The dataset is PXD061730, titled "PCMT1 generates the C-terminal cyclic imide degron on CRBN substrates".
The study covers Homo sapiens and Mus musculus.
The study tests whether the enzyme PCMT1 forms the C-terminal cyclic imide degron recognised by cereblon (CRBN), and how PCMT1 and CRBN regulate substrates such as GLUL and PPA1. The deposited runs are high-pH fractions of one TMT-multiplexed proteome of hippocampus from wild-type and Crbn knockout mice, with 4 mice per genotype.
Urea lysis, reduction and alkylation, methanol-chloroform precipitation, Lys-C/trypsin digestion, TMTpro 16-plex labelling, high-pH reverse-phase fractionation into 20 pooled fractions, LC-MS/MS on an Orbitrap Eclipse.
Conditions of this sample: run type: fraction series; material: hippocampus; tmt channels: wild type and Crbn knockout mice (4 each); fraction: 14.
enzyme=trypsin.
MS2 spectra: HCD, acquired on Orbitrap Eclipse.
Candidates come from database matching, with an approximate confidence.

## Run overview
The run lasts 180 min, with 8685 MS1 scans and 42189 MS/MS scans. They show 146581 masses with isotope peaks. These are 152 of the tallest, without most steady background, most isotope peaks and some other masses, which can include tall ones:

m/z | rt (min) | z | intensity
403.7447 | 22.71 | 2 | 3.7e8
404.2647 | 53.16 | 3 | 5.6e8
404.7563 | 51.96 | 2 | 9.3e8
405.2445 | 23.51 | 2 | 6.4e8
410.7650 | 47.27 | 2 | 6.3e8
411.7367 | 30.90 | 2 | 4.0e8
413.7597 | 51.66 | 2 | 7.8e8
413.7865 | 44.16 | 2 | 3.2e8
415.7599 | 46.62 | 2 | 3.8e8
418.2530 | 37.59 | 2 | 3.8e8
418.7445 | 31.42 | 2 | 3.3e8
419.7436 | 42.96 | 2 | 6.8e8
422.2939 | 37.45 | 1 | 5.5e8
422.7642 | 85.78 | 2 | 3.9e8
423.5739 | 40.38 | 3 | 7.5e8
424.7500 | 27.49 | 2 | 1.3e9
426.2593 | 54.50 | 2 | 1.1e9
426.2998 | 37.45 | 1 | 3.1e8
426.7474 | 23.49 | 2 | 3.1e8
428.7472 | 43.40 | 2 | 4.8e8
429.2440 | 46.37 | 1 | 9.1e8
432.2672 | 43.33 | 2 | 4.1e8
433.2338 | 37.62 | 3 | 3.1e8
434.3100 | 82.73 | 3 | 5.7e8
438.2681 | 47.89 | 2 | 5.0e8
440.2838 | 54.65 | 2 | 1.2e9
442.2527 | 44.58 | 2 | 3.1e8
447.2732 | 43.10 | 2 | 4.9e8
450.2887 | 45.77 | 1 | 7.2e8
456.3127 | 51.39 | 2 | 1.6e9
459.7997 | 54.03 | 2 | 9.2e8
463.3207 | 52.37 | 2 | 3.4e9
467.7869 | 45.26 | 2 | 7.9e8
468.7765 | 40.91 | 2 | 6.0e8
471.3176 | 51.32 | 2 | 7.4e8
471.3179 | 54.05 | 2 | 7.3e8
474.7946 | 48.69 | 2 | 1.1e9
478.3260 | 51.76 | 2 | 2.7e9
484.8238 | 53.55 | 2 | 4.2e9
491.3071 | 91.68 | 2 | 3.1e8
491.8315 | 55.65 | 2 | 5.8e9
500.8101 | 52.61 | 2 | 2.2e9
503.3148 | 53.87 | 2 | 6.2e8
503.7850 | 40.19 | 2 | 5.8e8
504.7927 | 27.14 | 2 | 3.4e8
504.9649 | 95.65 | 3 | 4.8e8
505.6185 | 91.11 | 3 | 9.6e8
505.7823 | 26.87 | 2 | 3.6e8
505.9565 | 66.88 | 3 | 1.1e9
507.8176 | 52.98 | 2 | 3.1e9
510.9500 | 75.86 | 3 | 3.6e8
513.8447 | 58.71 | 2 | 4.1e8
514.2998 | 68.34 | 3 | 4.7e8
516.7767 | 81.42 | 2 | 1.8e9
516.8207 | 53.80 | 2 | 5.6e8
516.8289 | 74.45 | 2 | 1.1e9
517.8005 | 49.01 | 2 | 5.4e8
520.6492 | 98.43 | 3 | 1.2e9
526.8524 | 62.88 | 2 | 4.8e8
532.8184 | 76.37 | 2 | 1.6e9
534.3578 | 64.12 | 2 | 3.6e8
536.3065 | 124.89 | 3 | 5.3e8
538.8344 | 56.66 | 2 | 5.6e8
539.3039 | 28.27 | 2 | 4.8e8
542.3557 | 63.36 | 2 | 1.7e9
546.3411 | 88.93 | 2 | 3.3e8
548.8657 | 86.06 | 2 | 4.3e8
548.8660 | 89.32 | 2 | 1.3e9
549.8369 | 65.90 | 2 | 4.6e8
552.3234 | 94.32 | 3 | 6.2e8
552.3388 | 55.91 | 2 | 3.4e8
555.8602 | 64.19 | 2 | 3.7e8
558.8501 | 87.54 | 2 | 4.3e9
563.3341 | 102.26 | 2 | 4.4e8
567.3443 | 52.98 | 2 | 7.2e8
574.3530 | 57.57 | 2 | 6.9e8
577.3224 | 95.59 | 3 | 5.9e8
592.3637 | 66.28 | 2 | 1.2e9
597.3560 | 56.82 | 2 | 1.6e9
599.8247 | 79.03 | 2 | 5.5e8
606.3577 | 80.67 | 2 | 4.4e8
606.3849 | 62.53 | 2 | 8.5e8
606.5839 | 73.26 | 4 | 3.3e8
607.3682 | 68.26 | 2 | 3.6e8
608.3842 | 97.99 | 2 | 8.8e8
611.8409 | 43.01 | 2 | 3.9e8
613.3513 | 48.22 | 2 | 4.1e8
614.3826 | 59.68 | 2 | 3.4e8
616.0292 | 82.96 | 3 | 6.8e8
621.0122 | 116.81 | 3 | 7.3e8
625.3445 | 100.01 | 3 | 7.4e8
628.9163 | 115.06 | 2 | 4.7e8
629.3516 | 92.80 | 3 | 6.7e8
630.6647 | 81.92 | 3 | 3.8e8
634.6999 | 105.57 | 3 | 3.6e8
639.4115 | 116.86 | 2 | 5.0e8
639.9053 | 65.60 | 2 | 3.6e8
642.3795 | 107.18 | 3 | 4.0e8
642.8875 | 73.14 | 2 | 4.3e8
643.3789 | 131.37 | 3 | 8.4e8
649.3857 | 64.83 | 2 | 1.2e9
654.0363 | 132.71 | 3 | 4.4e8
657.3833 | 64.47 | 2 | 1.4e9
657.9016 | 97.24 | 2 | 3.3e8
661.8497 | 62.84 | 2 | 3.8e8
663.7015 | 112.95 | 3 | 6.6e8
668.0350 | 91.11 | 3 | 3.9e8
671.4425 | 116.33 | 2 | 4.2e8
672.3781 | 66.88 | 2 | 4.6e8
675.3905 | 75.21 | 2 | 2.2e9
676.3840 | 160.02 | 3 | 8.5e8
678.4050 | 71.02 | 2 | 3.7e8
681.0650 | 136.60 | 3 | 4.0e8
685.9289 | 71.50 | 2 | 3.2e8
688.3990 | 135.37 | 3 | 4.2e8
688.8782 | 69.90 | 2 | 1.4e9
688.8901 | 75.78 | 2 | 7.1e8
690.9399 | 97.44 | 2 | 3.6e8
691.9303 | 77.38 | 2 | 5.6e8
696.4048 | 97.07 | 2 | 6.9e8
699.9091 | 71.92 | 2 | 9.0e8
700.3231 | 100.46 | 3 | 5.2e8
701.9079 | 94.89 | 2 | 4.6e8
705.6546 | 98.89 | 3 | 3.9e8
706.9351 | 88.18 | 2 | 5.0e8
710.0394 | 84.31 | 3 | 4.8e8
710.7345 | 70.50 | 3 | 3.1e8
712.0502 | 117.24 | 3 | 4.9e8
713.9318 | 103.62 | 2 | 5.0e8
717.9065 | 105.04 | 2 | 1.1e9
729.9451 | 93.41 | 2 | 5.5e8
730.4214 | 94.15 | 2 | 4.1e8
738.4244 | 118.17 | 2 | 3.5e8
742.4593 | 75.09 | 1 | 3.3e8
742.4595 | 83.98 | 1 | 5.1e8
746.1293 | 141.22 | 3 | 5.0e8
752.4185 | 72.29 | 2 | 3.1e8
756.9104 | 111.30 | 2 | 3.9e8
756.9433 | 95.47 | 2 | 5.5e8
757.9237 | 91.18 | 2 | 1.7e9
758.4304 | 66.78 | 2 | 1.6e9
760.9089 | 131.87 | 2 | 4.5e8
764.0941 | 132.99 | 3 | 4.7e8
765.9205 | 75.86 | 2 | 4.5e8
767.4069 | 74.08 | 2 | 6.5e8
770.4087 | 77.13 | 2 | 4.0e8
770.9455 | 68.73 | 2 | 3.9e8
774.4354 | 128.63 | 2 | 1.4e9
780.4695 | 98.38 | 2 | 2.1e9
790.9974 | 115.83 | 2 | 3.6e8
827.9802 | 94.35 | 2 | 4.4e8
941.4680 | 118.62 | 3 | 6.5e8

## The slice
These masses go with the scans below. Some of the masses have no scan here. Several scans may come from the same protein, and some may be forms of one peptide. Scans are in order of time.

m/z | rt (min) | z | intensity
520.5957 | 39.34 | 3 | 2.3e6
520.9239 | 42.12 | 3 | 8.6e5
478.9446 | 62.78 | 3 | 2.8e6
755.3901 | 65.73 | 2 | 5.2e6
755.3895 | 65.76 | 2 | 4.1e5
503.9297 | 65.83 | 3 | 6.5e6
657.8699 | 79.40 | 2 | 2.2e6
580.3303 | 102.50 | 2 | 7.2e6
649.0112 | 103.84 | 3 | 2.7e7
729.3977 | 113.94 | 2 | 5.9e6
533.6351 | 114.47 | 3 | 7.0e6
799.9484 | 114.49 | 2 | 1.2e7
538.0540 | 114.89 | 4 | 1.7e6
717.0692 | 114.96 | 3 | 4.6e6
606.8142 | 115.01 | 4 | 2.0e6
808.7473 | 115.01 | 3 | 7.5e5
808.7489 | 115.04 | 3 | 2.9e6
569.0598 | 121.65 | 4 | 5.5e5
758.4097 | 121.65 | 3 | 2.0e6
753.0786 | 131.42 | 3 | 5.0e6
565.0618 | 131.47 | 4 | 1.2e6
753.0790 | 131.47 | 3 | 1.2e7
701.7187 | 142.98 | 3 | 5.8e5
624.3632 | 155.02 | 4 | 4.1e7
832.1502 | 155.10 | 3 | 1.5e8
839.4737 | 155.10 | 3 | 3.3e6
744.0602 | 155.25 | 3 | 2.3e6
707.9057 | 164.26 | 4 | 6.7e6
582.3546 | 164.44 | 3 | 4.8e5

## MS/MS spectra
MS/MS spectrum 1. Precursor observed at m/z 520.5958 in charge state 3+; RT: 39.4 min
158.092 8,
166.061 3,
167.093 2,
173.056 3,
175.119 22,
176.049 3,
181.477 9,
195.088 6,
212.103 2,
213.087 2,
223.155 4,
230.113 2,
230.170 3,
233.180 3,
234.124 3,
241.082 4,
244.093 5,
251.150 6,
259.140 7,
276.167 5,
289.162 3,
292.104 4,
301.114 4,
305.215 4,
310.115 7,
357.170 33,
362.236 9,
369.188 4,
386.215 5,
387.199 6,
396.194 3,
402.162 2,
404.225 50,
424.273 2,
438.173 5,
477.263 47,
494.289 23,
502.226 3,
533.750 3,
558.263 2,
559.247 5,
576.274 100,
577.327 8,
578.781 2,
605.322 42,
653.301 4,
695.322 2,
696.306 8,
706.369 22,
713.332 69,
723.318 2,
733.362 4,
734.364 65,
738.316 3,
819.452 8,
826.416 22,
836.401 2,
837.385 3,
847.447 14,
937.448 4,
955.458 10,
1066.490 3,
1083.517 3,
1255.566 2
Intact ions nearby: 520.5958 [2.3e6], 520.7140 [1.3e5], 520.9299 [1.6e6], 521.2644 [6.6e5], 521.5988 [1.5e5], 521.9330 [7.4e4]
Fragment ions:
175.12  y1
276.17  y2
404.23  y3
576.27  y5
713.33  y6
357.17  y6++
826.42  y7
955.46  y8
1083.52  y9
362.24  b1
477.26  b2
605.32  b3
734.36  b4
847.45  b5
578.78  b8++
158.09  y1-NH3
259.14  y2-NH3
386.22  y3-H2O
387.20  y3-NH3
502.23  y4-NH3
558.26  y5-H2O
559.25  y5-NH3
695.32  y6-H2O
696.31  y6-NH3
937.45  y8-H2O
1066.49  y9-NH3
533.75  y9-NH3++
577.33  a3
706.37  a4
819.45  a5
167.09  int(HG-CO)
173.06  int(GD)
195.09  int(HG)
212.10  int(QT-H2O)
223.16  int(LH-CO)
230.11  int(QT)
244.09  int(DQ)
251.15  int(LH)
301.11  int(GDQ)
310.12  int(HGD)
402.16  int(GDQT)
438.17  int(HGDQ)
305.22  whole tag
Sequence: [TMTpro]-GDQELHGDQTR 99%
Source protein: Cell adhesion molecule 3 (Cadm3, Q99N28)

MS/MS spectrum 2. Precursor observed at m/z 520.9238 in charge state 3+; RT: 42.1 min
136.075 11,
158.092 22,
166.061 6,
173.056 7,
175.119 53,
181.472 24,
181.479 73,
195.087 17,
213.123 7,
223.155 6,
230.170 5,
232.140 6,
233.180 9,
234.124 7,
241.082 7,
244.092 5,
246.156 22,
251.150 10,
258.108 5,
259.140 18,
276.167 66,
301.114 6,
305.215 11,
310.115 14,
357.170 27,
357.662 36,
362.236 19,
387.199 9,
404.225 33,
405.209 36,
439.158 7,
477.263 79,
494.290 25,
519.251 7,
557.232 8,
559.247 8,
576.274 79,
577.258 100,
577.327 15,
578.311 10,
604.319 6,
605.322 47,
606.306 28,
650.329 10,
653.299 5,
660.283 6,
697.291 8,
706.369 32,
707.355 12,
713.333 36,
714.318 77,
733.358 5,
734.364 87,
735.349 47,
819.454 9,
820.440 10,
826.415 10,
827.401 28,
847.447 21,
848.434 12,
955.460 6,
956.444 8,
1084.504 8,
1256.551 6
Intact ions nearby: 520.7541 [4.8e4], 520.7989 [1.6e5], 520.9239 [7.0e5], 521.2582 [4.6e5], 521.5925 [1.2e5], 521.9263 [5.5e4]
Against scan 1, this peptide measures about 0.98 Da heavier. Shared peaks include that scan's b1, b2, b3, b4, b5, y1 and y2. Moved by the same mass, divided by the ion's charge: scan 1's y3 to 405.21, y5 to 577.26, y6 to 714.32, y6++ to 357.66, y7 to 827.40.
Fragment ions:
175.12  y1
276.17  y2
405.21  y3
577.26  y5
714.32  y6
357.66  y6++
827.40  y7
956.44  y8
1084.50  y9
362.24  b1
477.26  b2
605.32  b3
734.36  b4
847.45  b5
158.09  y1-NH3
259.14  y2-NH3
387.20  y3-H2O
559.25  y5-H2O
697.29  y6-NH3
577.33  a3
706.37  a4
819.45  a5
173.06  int(GD)
195.09  int(HG)
223.16  int(LH-CO)
244.09  int(DQ)
251.15  int(LH)
258.11  int(QE)
310.12  int(HGD)
439.16  int(HGDQ[Deamidated])
305.22  whole tag
Sequence: [TMTpro]-GDQELHGDQ[Deamidated]TR 75%
Source protein: Cell adhesion molecule 3 (Cadm3, Q99N28), if the peptide is right

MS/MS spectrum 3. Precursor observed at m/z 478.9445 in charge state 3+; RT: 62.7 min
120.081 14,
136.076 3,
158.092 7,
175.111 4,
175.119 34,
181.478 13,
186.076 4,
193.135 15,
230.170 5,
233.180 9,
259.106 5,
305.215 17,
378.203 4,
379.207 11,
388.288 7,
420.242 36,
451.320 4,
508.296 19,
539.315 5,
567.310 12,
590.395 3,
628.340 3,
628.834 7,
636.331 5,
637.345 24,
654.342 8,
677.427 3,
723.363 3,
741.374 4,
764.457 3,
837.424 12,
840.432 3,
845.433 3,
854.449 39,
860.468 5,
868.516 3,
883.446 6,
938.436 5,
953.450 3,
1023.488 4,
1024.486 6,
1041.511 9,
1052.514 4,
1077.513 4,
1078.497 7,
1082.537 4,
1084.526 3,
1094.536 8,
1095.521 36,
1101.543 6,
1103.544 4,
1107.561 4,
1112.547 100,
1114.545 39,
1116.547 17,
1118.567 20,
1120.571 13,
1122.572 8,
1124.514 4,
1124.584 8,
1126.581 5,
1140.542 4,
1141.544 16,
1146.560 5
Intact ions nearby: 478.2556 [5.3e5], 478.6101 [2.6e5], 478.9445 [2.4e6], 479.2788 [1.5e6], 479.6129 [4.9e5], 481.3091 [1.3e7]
Fragment ions:
175.12  y1
868.52  y5
508.30  y6++
420.24  b1
567.31  b2
654.34  b3
741.37  b4
158.09  y1-NH3
590.40  y2-NH3
677.43  y3-NH3
764.46  y4-NH3
636.33  b3-H2O
723.36  b4-H2O
539.32  a2
120.08  immonium F
305.22  whole tag
Sequence: [TMTpro]-DFSSSK[TMTpro]R 95%
Source protein: Syntaxin-binding protein 1 (Stxbp1, O08599)

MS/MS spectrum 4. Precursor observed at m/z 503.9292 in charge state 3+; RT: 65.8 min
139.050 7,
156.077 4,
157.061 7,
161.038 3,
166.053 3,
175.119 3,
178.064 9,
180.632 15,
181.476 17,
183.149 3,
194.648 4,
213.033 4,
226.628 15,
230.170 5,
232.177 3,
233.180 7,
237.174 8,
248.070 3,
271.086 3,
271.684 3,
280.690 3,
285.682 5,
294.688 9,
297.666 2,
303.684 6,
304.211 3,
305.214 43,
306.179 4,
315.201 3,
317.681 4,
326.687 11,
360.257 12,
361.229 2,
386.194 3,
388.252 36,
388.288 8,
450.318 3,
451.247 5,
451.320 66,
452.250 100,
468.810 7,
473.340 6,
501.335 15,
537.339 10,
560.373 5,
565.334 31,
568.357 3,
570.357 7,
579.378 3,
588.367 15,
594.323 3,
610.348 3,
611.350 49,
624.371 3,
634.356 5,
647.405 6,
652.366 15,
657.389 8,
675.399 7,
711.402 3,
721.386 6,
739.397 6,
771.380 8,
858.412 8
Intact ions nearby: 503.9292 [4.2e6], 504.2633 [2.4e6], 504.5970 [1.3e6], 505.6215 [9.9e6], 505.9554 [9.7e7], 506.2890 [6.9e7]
Fragment ions:
451.32  y1
611.35  y2
306.18  y2++
771.38  y3
386.19  y3++
858.41  y4
452.25  b1
565.33  b2
652.37  b3
739.40  b4
594.32  y2-NH3
297.67  y2-NH3++
501.34  b2-CH4SO
588.37  b3-CH4SO
634.36  b3-H2O
675.40  b4-CH4SO
721.39  b4-H2O
537.34  a2
624.37  a3
711.40  a4
248.07  int(SC[Carbamidomethyl])
305.21  whole tag
Sequence: [TMTpro]-M[Oxidation]LSSC[Carbamidomethyl]C[Carbamidomethyl]K[TMTpro] 99%
Source protein: Syntaxin-binding protein 1 (Stxbp1, O08599)

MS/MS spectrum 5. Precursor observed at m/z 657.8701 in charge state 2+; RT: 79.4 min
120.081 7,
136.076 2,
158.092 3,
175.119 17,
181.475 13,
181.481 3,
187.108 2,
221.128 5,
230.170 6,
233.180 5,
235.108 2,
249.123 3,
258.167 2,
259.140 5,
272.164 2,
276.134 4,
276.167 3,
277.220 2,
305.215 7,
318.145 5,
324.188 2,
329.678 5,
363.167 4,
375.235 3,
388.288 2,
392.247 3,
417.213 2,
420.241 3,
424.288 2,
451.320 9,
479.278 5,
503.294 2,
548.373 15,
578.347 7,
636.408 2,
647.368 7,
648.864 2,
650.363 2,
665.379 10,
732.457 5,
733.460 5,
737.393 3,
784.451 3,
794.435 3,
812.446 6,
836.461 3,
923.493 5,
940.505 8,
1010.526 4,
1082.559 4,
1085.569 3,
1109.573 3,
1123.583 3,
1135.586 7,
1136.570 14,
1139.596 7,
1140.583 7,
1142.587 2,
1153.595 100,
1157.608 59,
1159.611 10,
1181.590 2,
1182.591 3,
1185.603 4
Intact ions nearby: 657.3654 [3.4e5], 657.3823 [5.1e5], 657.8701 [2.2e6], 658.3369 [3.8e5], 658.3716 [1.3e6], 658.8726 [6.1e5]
Fragment ions:
175.12  y1
276.17  y2
375.24  y3
503.29  y4
650.36  y5
737.39  y6
836.46  y7
923.49  y8
392.25  b1
479.28  b2
578.35  b3
665.38  b4
812.45  b5
940.51  b6
158.09  y1-NH3
259.14  y2-NH3
647.37  b4-H2O
794.44  b5-H2O
784.45  a5
648.86  precursor-H2O++
363.17  int(SFQ)
120.08  immonium F
305.22  whole tag
Sequence: [TMTpro]-SSVSFQVTR 99%
Source protein: Cell adhesion molecule 3 (Cadm3, Q99N28)

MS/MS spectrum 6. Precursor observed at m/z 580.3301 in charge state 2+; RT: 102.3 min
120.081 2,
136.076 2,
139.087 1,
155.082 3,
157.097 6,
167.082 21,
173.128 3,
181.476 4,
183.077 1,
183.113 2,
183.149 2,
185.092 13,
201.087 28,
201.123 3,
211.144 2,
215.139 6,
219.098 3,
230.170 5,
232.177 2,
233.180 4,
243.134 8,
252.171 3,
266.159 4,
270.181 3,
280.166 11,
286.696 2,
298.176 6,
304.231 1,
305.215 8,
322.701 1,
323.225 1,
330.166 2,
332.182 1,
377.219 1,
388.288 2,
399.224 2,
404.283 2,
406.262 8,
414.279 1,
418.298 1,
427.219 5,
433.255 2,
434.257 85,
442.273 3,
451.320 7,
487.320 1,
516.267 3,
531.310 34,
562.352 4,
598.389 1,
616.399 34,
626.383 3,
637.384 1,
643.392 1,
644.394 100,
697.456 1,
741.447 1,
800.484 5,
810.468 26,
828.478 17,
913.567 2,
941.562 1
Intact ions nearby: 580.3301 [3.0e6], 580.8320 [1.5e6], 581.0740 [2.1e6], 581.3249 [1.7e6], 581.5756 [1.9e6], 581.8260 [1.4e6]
Fragment ions:
219.10  y2
332.18  y3
516.27  y5
434.26  b1
531.31  b2
644.39  b3
741.45  b4
828.48  b5
941.56  b6
201.09  y2-H2O
626.38  b3-H2O
810.47  b5-H2O
406.26  a1
616.40  a3
800.48  a5
913.57  a6
157.10  int(PS-CO)
167.08  int(PS-H2O)
173.13  int(SL-CO)
183.11  int(SL-H2O)
183.15  int(PL-CO)
185.09  int(PS)
201.12  int(SL)
211.14  int(PL)
215.14  int(LE-CO)
243.13  int(LE)
280.17  int(LPS-H2O)
298.18  int(LPS)
330.17  int(SLE)
427.22  int(PSLE)
305.22  whole tag
Sequence: [TMTpro]-EPLPSLEA 98%
Source protein: Syntaxin-binding protein 1 (Stxbp1, O08599) (or a close relative)

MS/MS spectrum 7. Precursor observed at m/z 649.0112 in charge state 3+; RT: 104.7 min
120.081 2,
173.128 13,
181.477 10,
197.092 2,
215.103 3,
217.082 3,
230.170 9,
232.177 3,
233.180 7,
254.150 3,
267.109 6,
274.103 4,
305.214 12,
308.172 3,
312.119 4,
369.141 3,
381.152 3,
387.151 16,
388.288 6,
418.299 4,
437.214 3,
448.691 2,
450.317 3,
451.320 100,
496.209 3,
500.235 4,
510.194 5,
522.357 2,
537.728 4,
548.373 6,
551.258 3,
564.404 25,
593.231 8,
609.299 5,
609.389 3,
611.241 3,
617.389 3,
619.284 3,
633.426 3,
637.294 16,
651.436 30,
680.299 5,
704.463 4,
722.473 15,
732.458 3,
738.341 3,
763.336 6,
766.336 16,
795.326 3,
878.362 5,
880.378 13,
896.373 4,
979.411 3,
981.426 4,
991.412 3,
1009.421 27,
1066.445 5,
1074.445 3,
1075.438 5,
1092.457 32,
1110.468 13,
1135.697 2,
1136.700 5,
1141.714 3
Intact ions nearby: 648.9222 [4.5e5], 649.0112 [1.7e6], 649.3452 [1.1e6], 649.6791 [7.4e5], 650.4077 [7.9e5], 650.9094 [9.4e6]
Fragment ions:
451.32  y1
564.40  y2
651.44  y3
722.47  y4
215.10  b2
387.15  b4
500.24  b5
637.29  b6
766.34  b7
880.38  b8
1009.42  b9
1110.47  b10
633.43  y3-H2O
704.46  y4-H2O
197.09  b2-H2O
312.12  b3-H2O
369.14  b4-H2O
619.28  b6-H2O
991.41  b9-H2O
496.21  b9-H2O++
1092.46  b10-H2O
609.30  a6
738.34  a7
981.43  a9
217.08  int(TD)
267.11  int(HE)
274.10  int(TDG)
308.17  int(GLH)
381.15  int(HEN)
437.21  int(GLHE)
510.19  int(HENE)
305.21  whole tag
Sequence: [Acetyl]-ATDGLHENETLASLK[TMTpro] 99%
Source protein: Guanine nucleotide-binding protein subunit beta-5 (Gnb5, P62881)

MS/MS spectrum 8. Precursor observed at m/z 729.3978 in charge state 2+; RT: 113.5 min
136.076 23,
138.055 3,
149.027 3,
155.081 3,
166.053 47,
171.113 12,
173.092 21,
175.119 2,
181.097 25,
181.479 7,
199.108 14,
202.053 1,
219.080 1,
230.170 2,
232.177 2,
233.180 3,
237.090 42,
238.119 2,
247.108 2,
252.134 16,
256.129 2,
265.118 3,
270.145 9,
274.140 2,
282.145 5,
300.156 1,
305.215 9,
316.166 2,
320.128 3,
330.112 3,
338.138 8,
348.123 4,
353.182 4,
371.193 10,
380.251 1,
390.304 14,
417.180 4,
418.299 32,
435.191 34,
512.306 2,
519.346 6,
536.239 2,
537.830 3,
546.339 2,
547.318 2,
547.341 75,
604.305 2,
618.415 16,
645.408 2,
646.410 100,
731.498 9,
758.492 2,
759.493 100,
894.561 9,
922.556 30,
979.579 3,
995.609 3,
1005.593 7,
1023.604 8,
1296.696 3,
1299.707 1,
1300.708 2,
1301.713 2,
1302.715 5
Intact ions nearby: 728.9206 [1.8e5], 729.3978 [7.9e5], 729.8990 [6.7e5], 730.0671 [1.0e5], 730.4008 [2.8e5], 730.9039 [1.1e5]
Fragment ions:
166.05  y1
237.09  y2
338.14  y3
435.19  y4
536.24  y5
418.30  b1
547.34  b2
646.41  b3
759.49  b4
922.56  b5
1023.60  b6
173.09  y2-CH4SO
219.08  y2-H2O
274.14  y3-CH4SO
320.13  y3-H2O
371.19  y4-CH4SO
417.18  y4-H2O
1005.59  b6-H2O
390.30  a1
519.35  a2
618.42  a3
731.50  a4
894.56  a5
995.61  a6
171.11  int(TP-CO)
181.10  int(TP-H2O)
199.11  int(TP)
247.11  int(YT-H2O)
252.13  int(PTA-H2O)
265.12  int(YT)
270.15  int(PTA)
282.15  int(TPT-H2O)
300.16  int(TPT)
136.08  immonium Y
305.22  whole tag
Sequence: [TMTpro]-IEVLYTPTAM[Oxidation] 99%
Source protein: Cell adhesion molecule 3 (Cadm3, Q99N28)

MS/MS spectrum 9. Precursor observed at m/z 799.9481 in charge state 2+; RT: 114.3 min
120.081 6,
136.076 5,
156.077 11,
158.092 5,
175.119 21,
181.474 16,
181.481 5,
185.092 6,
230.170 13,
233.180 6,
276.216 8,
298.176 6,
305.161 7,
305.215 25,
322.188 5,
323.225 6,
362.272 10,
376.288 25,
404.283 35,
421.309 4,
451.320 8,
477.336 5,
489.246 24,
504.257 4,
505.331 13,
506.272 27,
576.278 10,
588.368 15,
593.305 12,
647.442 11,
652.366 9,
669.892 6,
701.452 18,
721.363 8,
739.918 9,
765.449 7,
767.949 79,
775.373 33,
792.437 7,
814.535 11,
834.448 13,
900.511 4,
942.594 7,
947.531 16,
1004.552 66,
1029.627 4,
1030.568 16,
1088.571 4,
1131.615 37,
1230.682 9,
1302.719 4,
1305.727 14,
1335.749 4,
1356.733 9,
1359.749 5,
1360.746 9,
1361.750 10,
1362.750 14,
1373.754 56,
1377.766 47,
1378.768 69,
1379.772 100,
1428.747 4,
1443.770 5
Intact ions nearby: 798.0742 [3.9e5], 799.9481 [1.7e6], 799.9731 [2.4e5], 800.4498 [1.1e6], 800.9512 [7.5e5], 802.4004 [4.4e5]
Fragment ions:
175.12  y1
322.19  y2
506.27  y4
593.31  y5
721.36  y6
834.45  y7
947.53  y8
404.28  b1
505.33  b2
652.37  b3
765.45  b4
158.09  y1-NH3
305.16  y2-NH3
489.25  y4-NH3
576.28  y5-NH3
1030.57  y9-CH4SO
1131.62  y10-CH4SO
588.37  b3-CH4SO
701.45  b4-CH4SO
814.54  b5-CH4SO
942.59  b6-CH4SO
1029.63  b7-CH4SO
376.29  a1
477.34  a2
767.95  precursor-CH4SO++
120.08  immonium F
305.22  whole tag
Sequence: [TMTpro]-VTM[Oxidation]ILQSPSFR 99%
Source protein: Beta-adducin (Add2, Q9QYB8)

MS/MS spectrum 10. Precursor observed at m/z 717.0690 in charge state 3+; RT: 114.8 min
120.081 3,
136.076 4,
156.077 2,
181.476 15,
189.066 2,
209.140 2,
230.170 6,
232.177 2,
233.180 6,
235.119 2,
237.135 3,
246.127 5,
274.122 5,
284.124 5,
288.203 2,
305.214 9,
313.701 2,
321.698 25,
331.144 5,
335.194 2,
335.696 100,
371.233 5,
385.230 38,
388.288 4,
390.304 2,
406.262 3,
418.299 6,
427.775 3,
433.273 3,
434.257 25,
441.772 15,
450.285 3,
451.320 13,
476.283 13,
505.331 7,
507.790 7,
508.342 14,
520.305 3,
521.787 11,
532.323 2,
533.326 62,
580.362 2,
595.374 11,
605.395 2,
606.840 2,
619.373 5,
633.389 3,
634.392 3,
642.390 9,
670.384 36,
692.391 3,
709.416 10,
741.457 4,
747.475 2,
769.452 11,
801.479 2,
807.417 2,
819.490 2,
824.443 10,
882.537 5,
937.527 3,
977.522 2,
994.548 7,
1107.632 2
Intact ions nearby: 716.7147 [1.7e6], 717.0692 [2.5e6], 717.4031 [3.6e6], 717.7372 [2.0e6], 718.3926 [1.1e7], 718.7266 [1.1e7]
Fragment ions:
451.32  y1
508.34  y2
595.37  y3
709.42  y4
824.44  y5
937.53  y6
994.55  y7
1107.63  y8
434.26  b1
533.33  b2
670.38  b3
335.70  b3++
769.45  b4
385.23  b4++
882.54  b5
441.77  b5++
521.79  b6++
606.84  b8++
692.39  y4-NH3
807.42  y5-NH3
977.52  y7-NH3
406.26  a1
505.33  a2
642.39  a3
741.46  a4
209.14  int(VH-CO)
237.14  int(VH)
246.13  int(LC[Carbamidomethyl]-CO)
274.12  int(LC[Carbamidomethyl])
331.14  int(C[Carbamidomethyl]LG)
305.21  whole tag
Sequence: [TMTpro]-EVHVLC[Carbamidomethyl]LGLDNSGK[TMTpro] 99%
Source protein: ADP-ribosylation factor-like protein 6 (Arl6, O88848)

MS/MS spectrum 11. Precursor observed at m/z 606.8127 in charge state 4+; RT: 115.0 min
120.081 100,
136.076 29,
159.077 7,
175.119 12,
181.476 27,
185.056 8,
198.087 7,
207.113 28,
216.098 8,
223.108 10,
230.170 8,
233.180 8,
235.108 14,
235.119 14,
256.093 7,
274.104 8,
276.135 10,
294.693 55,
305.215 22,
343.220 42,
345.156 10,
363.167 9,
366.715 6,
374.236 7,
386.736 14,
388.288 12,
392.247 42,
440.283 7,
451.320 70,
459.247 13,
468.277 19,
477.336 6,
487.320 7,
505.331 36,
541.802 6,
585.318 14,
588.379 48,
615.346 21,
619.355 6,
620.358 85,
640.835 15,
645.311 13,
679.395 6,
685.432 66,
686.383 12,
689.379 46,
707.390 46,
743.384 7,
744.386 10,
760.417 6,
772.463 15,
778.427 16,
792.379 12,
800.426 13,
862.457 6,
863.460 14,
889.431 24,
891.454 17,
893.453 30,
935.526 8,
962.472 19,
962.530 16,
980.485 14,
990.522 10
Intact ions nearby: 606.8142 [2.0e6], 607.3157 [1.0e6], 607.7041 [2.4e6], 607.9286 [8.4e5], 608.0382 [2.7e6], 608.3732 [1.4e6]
Fragment ions:
451.32  y1
588.38  y2
294.69  y2++
685.43  y3
343.22  y3++
772.46  y4
386.74  y4++
935.53  y5
541.80  y6++
585.32  y7++
392.25  b1
505.33  b2
620.36  b3
707.39  b4
778.43  b5
893.45  b6
980.49  b7
640.84  y8-NH3++
487.32  b2-H2O
689.38  b4-H2O
760.42  b5-H2O
962.47  b7-H2O
477.34  a2
679.40  a4
159.08  int(SA)
198.09  int(QS-H2O)
207.11  int(SF-CO)
216.10  int(QS)
235.11  int(SF)
235.12  int(PH)
256.09  int(DSA-H2O)
274.10  int(DSA)
276.14  int(FQ)
345.16  int(SFQ-H2O)
363.17  int(SFQ)
120.08  immonium F
136.08  immonium Y
305.22  whole tag
Sequence: [TMTpro]-SLDSADSFQSFYSPHK[TMTpro] 99%
Source protein: Syntaxin-binding protein 1 (Stxbp1, O08599)

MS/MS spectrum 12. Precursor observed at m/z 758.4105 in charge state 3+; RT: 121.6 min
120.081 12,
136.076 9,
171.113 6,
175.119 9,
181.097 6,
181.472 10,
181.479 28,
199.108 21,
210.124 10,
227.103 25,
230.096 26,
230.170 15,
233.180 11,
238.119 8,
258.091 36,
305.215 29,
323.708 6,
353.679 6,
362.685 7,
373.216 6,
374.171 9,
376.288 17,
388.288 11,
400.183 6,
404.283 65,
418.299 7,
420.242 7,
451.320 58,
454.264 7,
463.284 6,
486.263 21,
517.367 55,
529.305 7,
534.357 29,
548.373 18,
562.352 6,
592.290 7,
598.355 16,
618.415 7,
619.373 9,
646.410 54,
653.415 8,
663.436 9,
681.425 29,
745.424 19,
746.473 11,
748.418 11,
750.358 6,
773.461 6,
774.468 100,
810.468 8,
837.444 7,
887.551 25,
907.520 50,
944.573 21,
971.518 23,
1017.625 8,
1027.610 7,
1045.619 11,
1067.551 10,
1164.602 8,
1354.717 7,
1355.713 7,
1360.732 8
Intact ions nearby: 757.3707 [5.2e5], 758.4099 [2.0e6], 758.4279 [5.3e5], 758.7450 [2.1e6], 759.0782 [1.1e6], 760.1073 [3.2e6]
Fragment ions:
451.32  y1
598.36  y2
745.42  y3
373.22  y3++
971.52  y5
486.26  y5++
404.28  b1
517.37  b2
646.41  b3
774.47  b4
887.55  b5
944.57  b6
1045.62  b7
534.36  y2-CH4SO
681.43  y3-CH4SO
810.47  y4-CH4SO
907.52  y5-CH4SO
454.26  y5-CH4SO++
1067.55  y6-CH4SO
1164.60  y7-CH4SO
1027.61  b7-H2O
376.29  a1
618.42  a3
746.47  a4
1017.63  a7
171.11  int(LG)
181.10  int(TP-H2O)
199.11  int(TP)
227.10  int(PE)
230.10  int(PC[Carbamidomethyl]-CO)
258.09  int(PC[Carbamidomethyl])
374.17  int(PEF)
120.08  immonium F
305.22  whole tag
Sequence: [TMTpro]-VIEQLGTPC[Carbamidomethyl]PEFM[Oxidation]K[TMTpro] 99%
Source protein: Mitogen-activated protein kinase 10 (Mapk10, Q61831) (or a close relative)

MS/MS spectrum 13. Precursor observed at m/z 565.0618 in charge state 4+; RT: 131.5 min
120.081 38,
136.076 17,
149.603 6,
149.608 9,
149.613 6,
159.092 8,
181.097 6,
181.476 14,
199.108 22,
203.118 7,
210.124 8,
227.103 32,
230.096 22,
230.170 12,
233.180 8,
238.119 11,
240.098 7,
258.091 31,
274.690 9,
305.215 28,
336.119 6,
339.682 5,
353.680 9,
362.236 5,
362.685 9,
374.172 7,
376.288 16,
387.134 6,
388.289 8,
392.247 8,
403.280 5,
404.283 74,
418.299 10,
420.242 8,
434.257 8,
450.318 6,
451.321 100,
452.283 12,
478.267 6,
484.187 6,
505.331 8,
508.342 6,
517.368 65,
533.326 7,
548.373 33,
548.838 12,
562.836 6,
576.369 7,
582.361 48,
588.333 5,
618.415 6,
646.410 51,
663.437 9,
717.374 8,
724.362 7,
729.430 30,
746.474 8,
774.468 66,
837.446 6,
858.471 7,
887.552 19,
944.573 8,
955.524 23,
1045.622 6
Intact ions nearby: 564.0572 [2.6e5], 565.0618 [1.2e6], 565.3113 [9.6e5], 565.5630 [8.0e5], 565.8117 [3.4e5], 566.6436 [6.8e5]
Against scan 12, this peptide measures about 15.99 Da lighter. Shared peaks include scan 12's b1, b2, b3, b4, b5, b6, b7 and y1. Shifted by that mass, divided by the ion's charge: scan 12's y2 to 582.36, y3 to 729.43, y5 to 955.52, y5++ to 478.27.
Fragment ions:
451.32  y1
582.36  y2
729.43  y3
858.47  y4
955.52  y5
478.27  y5++
404.28  b1
517.37  b2
646.41  b3
774.47  b4
887.55  b5
944.57  b6
1045.62  b7
376.29  a1
618.42  a3
746.47  a4
181.10  int(TP-H2O)
199.11  int(TP)
227.10  int(PE)
230.10  int(PC[Carbamidomethyl]-CO)
258.09  int(PC[Carbamidomethyl])
374.17  int(PEF)
387.13  int(C[Carbamidomethyl]PE)
484.19  int(PC[Carbamidomethyl]PE)
120.08  immonium F
305.22  whole tag
Sequence: [TMTpro]-VIEQLGTPC[Carbamidomethyl]PEFMK[TMTpro] 99%
Source protein: Mitogen-activated protein kinase 10 (Mapk10, Q61831) (or a close relative)

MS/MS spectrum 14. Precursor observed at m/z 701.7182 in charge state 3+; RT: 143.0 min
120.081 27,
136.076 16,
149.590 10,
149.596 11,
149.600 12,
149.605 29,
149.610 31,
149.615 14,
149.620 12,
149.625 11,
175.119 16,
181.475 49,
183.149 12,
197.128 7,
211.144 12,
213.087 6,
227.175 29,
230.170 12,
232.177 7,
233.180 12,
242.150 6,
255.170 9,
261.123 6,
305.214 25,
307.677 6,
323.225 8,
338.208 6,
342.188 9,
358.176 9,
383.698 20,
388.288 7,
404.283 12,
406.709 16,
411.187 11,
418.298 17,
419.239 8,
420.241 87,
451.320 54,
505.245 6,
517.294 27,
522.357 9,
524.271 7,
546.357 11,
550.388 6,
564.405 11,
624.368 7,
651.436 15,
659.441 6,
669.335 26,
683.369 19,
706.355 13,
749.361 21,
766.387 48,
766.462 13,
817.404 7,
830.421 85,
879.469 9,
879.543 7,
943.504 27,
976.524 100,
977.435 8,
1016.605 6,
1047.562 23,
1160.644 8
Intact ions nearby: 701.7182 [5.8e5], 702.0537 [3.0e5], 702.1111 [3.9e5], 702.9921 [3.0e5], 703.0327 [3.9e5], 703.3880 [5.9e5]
Fragment ions:
175.12  y1
669.34  y5
766.39  y6
383.70  y6++
879.47  y7
976.52  y8
1047.56  y9
1160.64  y10
420.24  b1
517.29  b2
830.42  b5
943.50  b6
749.36  y6-NH3
683.37  b4-H2O
183.15  int(PL-CO)
211.14  int(PL)
227.18  int(LL)
261.12  int(PY)
358.18  int(PPY)
411.19  int(PPSE)
505.25  int(PPYF)
524.27  int(PPSEL)
120.08  immonium F
136.08  immonium Y
305.21  whole tag
Sequence: [TMTpro]-DPPSELLAPLPPYFSR 99%
Source protein: Mitochondrial mRNA pseudouridine synthase Rpusd3 (Rpusd3, Q14AI6)

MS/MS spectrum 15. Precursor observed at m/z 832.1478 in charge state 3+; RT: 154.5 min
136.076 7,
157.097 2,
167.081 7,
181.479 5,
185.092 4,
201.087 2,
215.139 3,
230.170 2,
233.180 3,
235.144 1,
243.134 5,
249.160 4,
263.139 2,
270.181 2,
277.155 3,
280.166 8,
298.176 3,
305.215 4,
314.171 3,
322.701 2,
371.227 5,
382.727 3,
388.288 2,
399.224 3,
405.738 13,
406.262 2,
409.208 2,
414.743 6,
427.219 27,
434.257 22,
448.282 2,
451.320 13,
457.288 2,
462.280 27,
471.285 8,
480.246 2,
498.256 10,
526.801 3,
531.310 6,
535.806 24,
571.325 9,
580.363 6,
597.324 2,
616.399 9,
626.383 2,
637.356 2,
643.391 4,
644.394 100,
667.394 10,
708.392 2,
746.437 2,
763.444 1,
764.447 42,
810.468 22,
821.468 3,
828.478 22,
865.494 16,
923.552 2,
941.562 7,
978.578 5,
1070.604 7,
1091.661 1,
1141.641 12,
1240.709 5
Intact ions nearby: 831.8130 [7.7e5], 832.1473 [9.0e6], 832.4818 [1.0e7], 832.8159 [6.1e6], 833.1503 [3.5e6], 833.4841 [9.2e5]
Relative to scan 6, this peptide measures about 1334.78 Da heavier. Recurring here: that scan's b1, b2, b3, b5 and b6.
Fragment ions:
451.32  y1
580.36  y2
667.39  y3
764.45  y4
382.73  y4++
865.49  y5
978.58  y6
1091.66  y7
434.26  b1
531.31  b2
644.39  b3
828.48  b5
941.56  b6
1070.60  b7
1141.64  b8
1240.71  b9
746.44  y4-H2O
626.38  b3-H2O
810.47  b5-H2O
923.55  b6-H2O
406.26  a1
616.40  a3
157.10  int(PS-CO)
167.08  int(PS-H2O)
185.09  int(PS)
201.09  int(EA)
215.14  int(IT)
235.14  int(VY-CO)
243.13  int(LE)
249.16  int(YL-CO)
263.14  int(VY)
277.16  int(YL)
280.17  int(LPS-H2O)
298.18  int(LPS)
314.17  int(LEA)
399.22  int(ITPS)
427.22  int(PSLE)
498.26  int(PSLEA)
597.32  int(PSLEAV)
637.36  int(PLPSLE)
136.08  immonium Y
305.22  whole tag
Sequence: [TMTpro]-EPLPSLEAVYLITPSEK[TMTpro] 99%
Source protein: Syntaxin-binding protein 1 (Stxbp1, O08599)

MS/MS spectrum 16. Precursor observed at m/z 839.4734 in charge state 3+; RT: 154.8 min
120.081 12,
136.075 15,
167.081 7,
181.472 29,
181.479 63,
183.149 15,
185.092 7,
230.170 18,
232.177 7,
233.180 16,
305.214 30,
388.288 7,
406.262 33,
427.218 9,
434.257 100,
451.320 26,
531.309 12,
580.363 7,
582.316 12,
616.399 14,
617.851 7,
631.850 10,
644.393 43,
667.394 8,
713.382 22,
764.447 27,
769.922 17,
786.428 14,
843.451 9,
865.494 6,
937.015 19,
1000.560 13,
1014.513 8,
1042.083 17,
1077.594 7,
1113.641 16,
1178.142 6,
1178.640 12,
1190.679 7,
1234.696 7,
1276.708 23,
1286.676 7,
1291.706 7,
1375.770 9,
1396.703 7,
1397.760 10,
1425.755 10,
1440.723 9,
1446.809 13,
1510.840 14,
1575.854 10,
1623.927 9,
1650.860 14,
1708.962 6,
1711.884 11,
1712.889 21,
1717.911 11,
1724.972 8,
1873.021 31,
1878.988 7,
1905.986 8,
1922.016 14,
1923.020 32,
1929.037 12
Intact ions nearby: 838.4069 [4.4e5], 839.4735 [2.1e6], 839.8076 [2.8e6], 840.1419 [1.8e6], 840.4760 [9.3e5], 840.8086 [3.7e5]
Fragment ions: none made
Sequence: no reliable match

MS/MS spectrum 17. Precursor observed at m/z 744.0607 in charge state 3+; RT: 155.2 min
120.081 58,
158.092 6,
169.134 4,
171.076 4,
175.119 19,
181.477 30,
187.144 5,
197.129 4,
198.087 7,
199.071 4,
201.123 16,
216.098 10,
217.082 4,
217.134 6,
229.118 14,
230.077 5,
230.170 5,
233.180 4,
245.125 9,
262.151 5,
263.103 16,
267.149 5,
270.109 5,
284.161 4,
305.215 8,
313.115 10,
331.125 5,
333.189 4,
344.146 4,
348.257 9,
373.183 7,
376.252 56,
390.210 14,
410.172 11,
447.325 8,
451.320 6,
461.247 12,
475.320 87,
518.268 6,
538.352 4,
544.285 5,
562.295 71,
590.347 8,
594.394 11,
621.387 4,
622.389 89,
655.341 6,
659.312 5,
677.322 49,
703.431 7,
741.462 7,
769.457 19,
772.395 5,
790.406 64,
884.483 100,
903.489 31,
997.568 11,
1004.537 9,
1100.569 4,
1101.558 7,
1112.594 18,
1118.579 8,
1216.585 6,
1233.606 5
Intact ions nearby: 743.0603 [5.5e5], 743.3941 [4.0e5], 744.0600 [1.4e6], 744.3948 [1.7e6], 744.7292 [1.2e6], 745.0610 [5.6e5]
Fragment ions:
175.12  y1
262.15  y2
333.19  y3
390.21  y4
461.25  y5
562.30  y6
677.32  y7
790.41  y8
903.49  y9
1004.54  y10
1118.58  y11
1233.61  y12
376.25  b1
475.32  b2
622.39  b3
769.46  b4
884.48  b5
997.57  b6
1112.59  b7
158.09  y1-NH3
245.13  y2-NH3
373.18  y4-NH3
544.29  y6-H2O
659.31  y7-H2O
772.40  y8-H2O
1100.57  y11-H2O
1101.56  y11-NH3
1216.59  y12-NH3
348.26  a1
447.33  a2
594.39  a3
741.46  a4
198.09  int(NT-H2O)
199.07  int(DT-H2O)
201.12  int(DL-CO)
216.10  int(NT)
217.08  int(DT)
229.12  int(DL)
230.08  int(DN)
263.10  int(FD)
313.12  int(DNT-H2O)
331.13  int(DNT)
344.15  int(DLD)
410.17  int(FFD)
120.08  immonium F
305.22  whole tag
Sequence: [TMTpro]-AVFFDLDNTLIDTAGASR 99%
Source protein: N-acylneuraminate-9-phosphatase (Nanp, Q9CPT3)

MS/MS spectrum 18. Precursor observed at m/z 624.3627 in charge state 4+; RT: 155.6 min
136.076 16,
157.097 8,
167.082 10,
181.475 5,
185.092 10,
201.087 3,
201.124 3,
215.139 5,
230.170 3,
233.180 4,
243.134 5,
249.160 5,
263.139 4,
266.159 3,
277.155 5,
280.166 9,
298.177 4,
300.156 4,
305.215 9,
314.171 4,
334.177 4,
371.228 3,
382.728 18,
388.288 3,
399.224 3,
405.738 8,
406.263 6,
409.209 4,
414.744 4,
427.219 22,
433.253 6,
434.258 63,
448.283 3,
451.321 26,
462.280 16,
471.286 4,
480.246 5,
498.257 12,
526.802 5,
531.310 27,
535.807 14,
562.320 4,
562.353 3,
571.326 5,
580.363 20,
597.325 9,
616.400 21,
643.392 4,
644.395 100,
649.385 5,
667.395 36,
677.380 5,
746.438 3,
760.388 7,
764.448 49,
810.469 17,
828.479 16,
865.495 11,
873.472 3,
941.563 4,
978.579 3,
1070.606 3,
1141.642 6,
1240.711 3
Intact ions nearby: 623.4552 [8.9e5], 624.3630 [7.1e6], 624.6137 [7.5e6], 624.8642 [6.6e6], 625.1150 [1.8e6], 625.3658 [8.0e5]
Same neutral mass as scan 15, at another charge. Shared peaks include scan 15's b9, y1, y2, y3, y4, y4++, y5 and y6.
Fragment ions:
451.32  y1
580.36  y2
667.40  y3
764.45  y4
382.73  y4++
865.50  y5
433.25  y5++
978.58  y6
434.26  b1
531.31  b2
644.40  b3
828.48  b5
941.56  b6
1070.61  b7
1141.64  b8
1240.71  b9
562.35  y2-H2O
649.39  y3-H2O
746.44  y4-H2O
810.47  b5-H2O
406.26  a1
616.40  a3
157.10  int(PS-CO)
167.08  int(PS-H2O)
185.09  int(PS)
201.09  int(EA)
201.12  int(SL)
215.14  int(IT)
243.13  int(LE)
249.16  int(YL-CO)
263.14  int(VY)
277.16  int(YL)
280.17  int(LPS-H2O)
298.18  int(LPS)
300.16  int(EAV)
314.17  int(LEA)
334.18  int(AVY)
399.22  int(ITPS)
427.22  int(PSLE)
498.26  int(PSLEA)
597.33  int(PSLEAV)
136.08  immonium Y
305.22  whole tag
Sequence: [TMTpro]-EPLPSLEAVYLITPSEK[TMTpro] 99%
Source protein: Syntaxin-binding protein 1 (Stxbp1, O08599)

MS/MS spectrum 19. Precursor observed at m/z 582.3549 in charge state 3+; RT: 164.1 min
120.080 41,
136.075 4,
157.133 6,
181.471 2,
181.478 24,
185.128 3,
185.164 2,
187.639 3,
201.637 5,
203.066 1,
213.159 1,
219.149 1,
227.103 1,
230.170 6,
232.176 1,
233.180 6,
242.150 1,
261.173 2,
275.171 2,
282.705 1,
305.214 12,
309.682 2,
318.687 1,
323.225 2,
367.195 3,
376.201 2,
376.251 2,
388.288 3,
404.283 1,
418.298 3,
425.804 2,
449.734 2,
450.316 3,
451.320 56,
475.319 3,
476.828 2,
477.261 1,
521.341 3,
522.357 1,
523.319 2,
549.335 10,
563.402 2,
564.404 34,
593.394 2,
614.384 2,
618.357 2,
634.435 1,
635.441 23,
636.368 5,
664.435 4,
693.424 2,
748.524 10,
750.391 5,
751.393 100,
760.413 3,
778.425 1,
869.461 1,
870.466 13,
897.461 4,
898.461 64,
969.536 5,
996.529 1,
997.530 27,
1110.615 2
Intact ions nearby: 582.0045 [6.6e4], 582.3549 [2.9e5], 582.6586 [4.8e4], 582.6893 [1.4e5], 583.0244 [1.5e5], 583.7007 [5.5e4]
Fragment ions:
451.32  y1
564.40  y2
282.71  y2++
635.44  y3
748.52  y4
549.34  b2
636.37  b3
751.39  b4
898.46  b5
997.53  b6
1110.62  b7
618.36  b3-H2O
521.34  a2
870.47  a5
969.54  a6
157.13  int(LA-CO)
185.13  int(LA)
185.16  int(VL-CO)
203.07  int(SD)
213.16  int(VL)
120.08  immonium F
305.21  whole tag
Sequence: [TMTpro]-PFSDFVLALK[TMTpro] 99%
Source protein: Mitochondrial chaperone BCS1 (Bcs1l, Q9CZP5)

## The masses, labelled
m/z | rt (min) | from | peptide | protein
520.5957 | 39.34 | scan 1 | [TMTpro]-GDQELHGDQTR | Cadm3
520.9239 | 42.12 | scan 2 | [TMTpro]-GDQELHGDQ[Deamidated]TR (uncertain) | Cadm3, if the peptide is right
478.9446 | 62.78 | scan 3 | [TMTpro]-DFSSSK[TMTpro]R | Stxbp1
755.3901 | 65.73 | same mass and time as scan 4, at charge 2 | [TMTpro]-M[Oxidation]LSSC[Carbamidomethyl]C[Carbamidomethyl]K[TMTpro] | Stxbp1
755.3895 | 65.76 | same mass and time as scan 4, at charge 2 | [TMTpro]-M[Oxidation]LSSC[Carbamidomethyl]C[Carbamidomethyl]K[TMTpro] | Stxbp1
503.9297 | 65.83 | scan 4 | [TMTpro]-M[Oxidation]LSSC[Carbamidomethyl]C[Carbamidomethyl]K[TMTpro] | Stxbp1
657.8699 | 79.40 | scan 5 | [TMTpro]-SSVSFQVTR | Cadm3
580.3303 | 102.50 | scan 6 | [TMTpro]-EPLPSLEA | Stxbp1 (or a close relative)
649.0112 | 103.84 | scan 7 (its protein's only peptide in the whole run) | [Acetyl]-ATDGLHENETLASLK[TMTpro] | Gnb5 (rests on one peptide)
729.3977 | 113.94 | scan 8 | [TMTpro]-IEVLYTPTAM[Oxidation] | Cadm3
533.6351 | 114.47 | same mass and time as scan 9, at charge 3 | [TMTpro]-VTM[Oxidation]ILQSPSFR | Add2
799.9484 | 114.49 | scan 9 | [TMTpro]-VTM[Oxidation]ILQSPSFR | Add2
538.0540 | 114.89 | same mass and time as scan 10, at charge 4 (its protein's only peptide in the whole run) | [TMTpro]-EVHVLC[Carbamidomethyl]LGLDNSGK[TMTpro] | Arl6 (rests on one peptide)
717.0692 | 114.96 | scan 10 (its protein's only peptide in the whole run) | [TMTpro]-EVHVLC[Carbamidomethyl]LGLDNSGK[TMTpro] | Arl6 (rests on one peptide)
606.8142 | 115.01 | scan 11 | [TMTpro]-SLDSADSFQSFYSPHK[TMTpro] | Stxbp1
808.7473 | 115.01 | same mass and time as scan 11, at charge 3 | [TMTpro]-SLDSADSFQSFYSPHK[TMTpro] | Stxbp1
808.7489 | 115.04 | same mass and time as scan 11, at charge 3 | [TMTpro]-SLDSADSFQSFYSPHK[TMTpro] | Stxbp1
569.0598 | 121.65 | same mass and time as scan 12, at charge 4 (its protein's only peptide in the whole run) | [TMTpro]-VIEQLGTPC[Carbamidomethyl]PEFM[Oxidation]K[TMTpro] | Mapk10 (or a close relative) (rests on one peptide)
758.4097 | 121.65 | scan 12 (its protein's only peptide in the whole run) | [TMTpro]-VIEQLGTPC[Carbamidomethyl]PEFM[Oxidation]K[TMTpro] | Mapk10 (or a close relative) (rests on one peptide)
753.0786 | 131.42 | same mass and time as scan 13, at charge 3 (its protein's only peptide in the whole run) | [TMTpro]-VIEQLGTPC[Carbamidomethyl]PEFMK[TMTpro] | Mapk10 (or a close relative) (rests on one peptide)
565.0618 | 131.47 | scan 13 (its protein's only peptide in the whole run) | [TMTpro]-VIEQLGTPC[Carbamidomethyl]PEFMK[TMTpro] | Mapk10 (or a close relative) (rests on one peptide)
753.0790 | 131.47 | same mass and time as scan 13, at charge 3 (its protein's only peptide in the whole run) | [TMTpro]-VIEQLGTPC[Carbamidomethyl]PEFMK[TMTpro] | Mapk10 (or a close relative) (rests on one peptide)
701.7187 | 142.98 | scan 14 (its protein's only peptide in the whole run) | [TMTpro]-DPPSELLAPLPPYFSR | Rpusd3 (rests on one peptide)
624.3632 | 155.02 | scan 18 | [TMTpro]-EPLPSLEAVYLITPSEK[TMTpro] | Stxbp1
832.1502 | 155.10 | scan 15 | [TMTpro]-EPLPSLEAVYLITPSEK[TMTpro] | Stxbp1
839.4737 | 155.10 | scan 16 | unassigned | -
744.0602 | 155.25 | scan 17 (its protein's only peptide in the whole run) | [TMTpro]-AVFFDLDNTLIDTAGASR | Nanp (rests on one peptide)
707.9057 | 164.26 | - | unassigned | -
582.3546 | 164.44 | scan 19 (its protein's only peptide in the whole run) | [TMTpro]-PFSDFVLALK[TMTpro] | Bcs1l (rests on one peptide)

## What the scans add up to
- Scans 1, 5 and 8: 3 peptides of Cell adhesion molecule 3 (Cadm3, Q99N28). These scans cover residues 166-176, 190-198 and 225-234 of its 396 residues. Scan 2 may belong here too.
- Scans 3, 4, 6, 11, 15 and 18: 5 peptides of Syntaxin-binding protein 1 (Stxbp1, O08599). These scans cover residues 40-46, 66-82, 146-161 and 309-315 of its 594 residues. 1 of the peptides could also come from a close relative.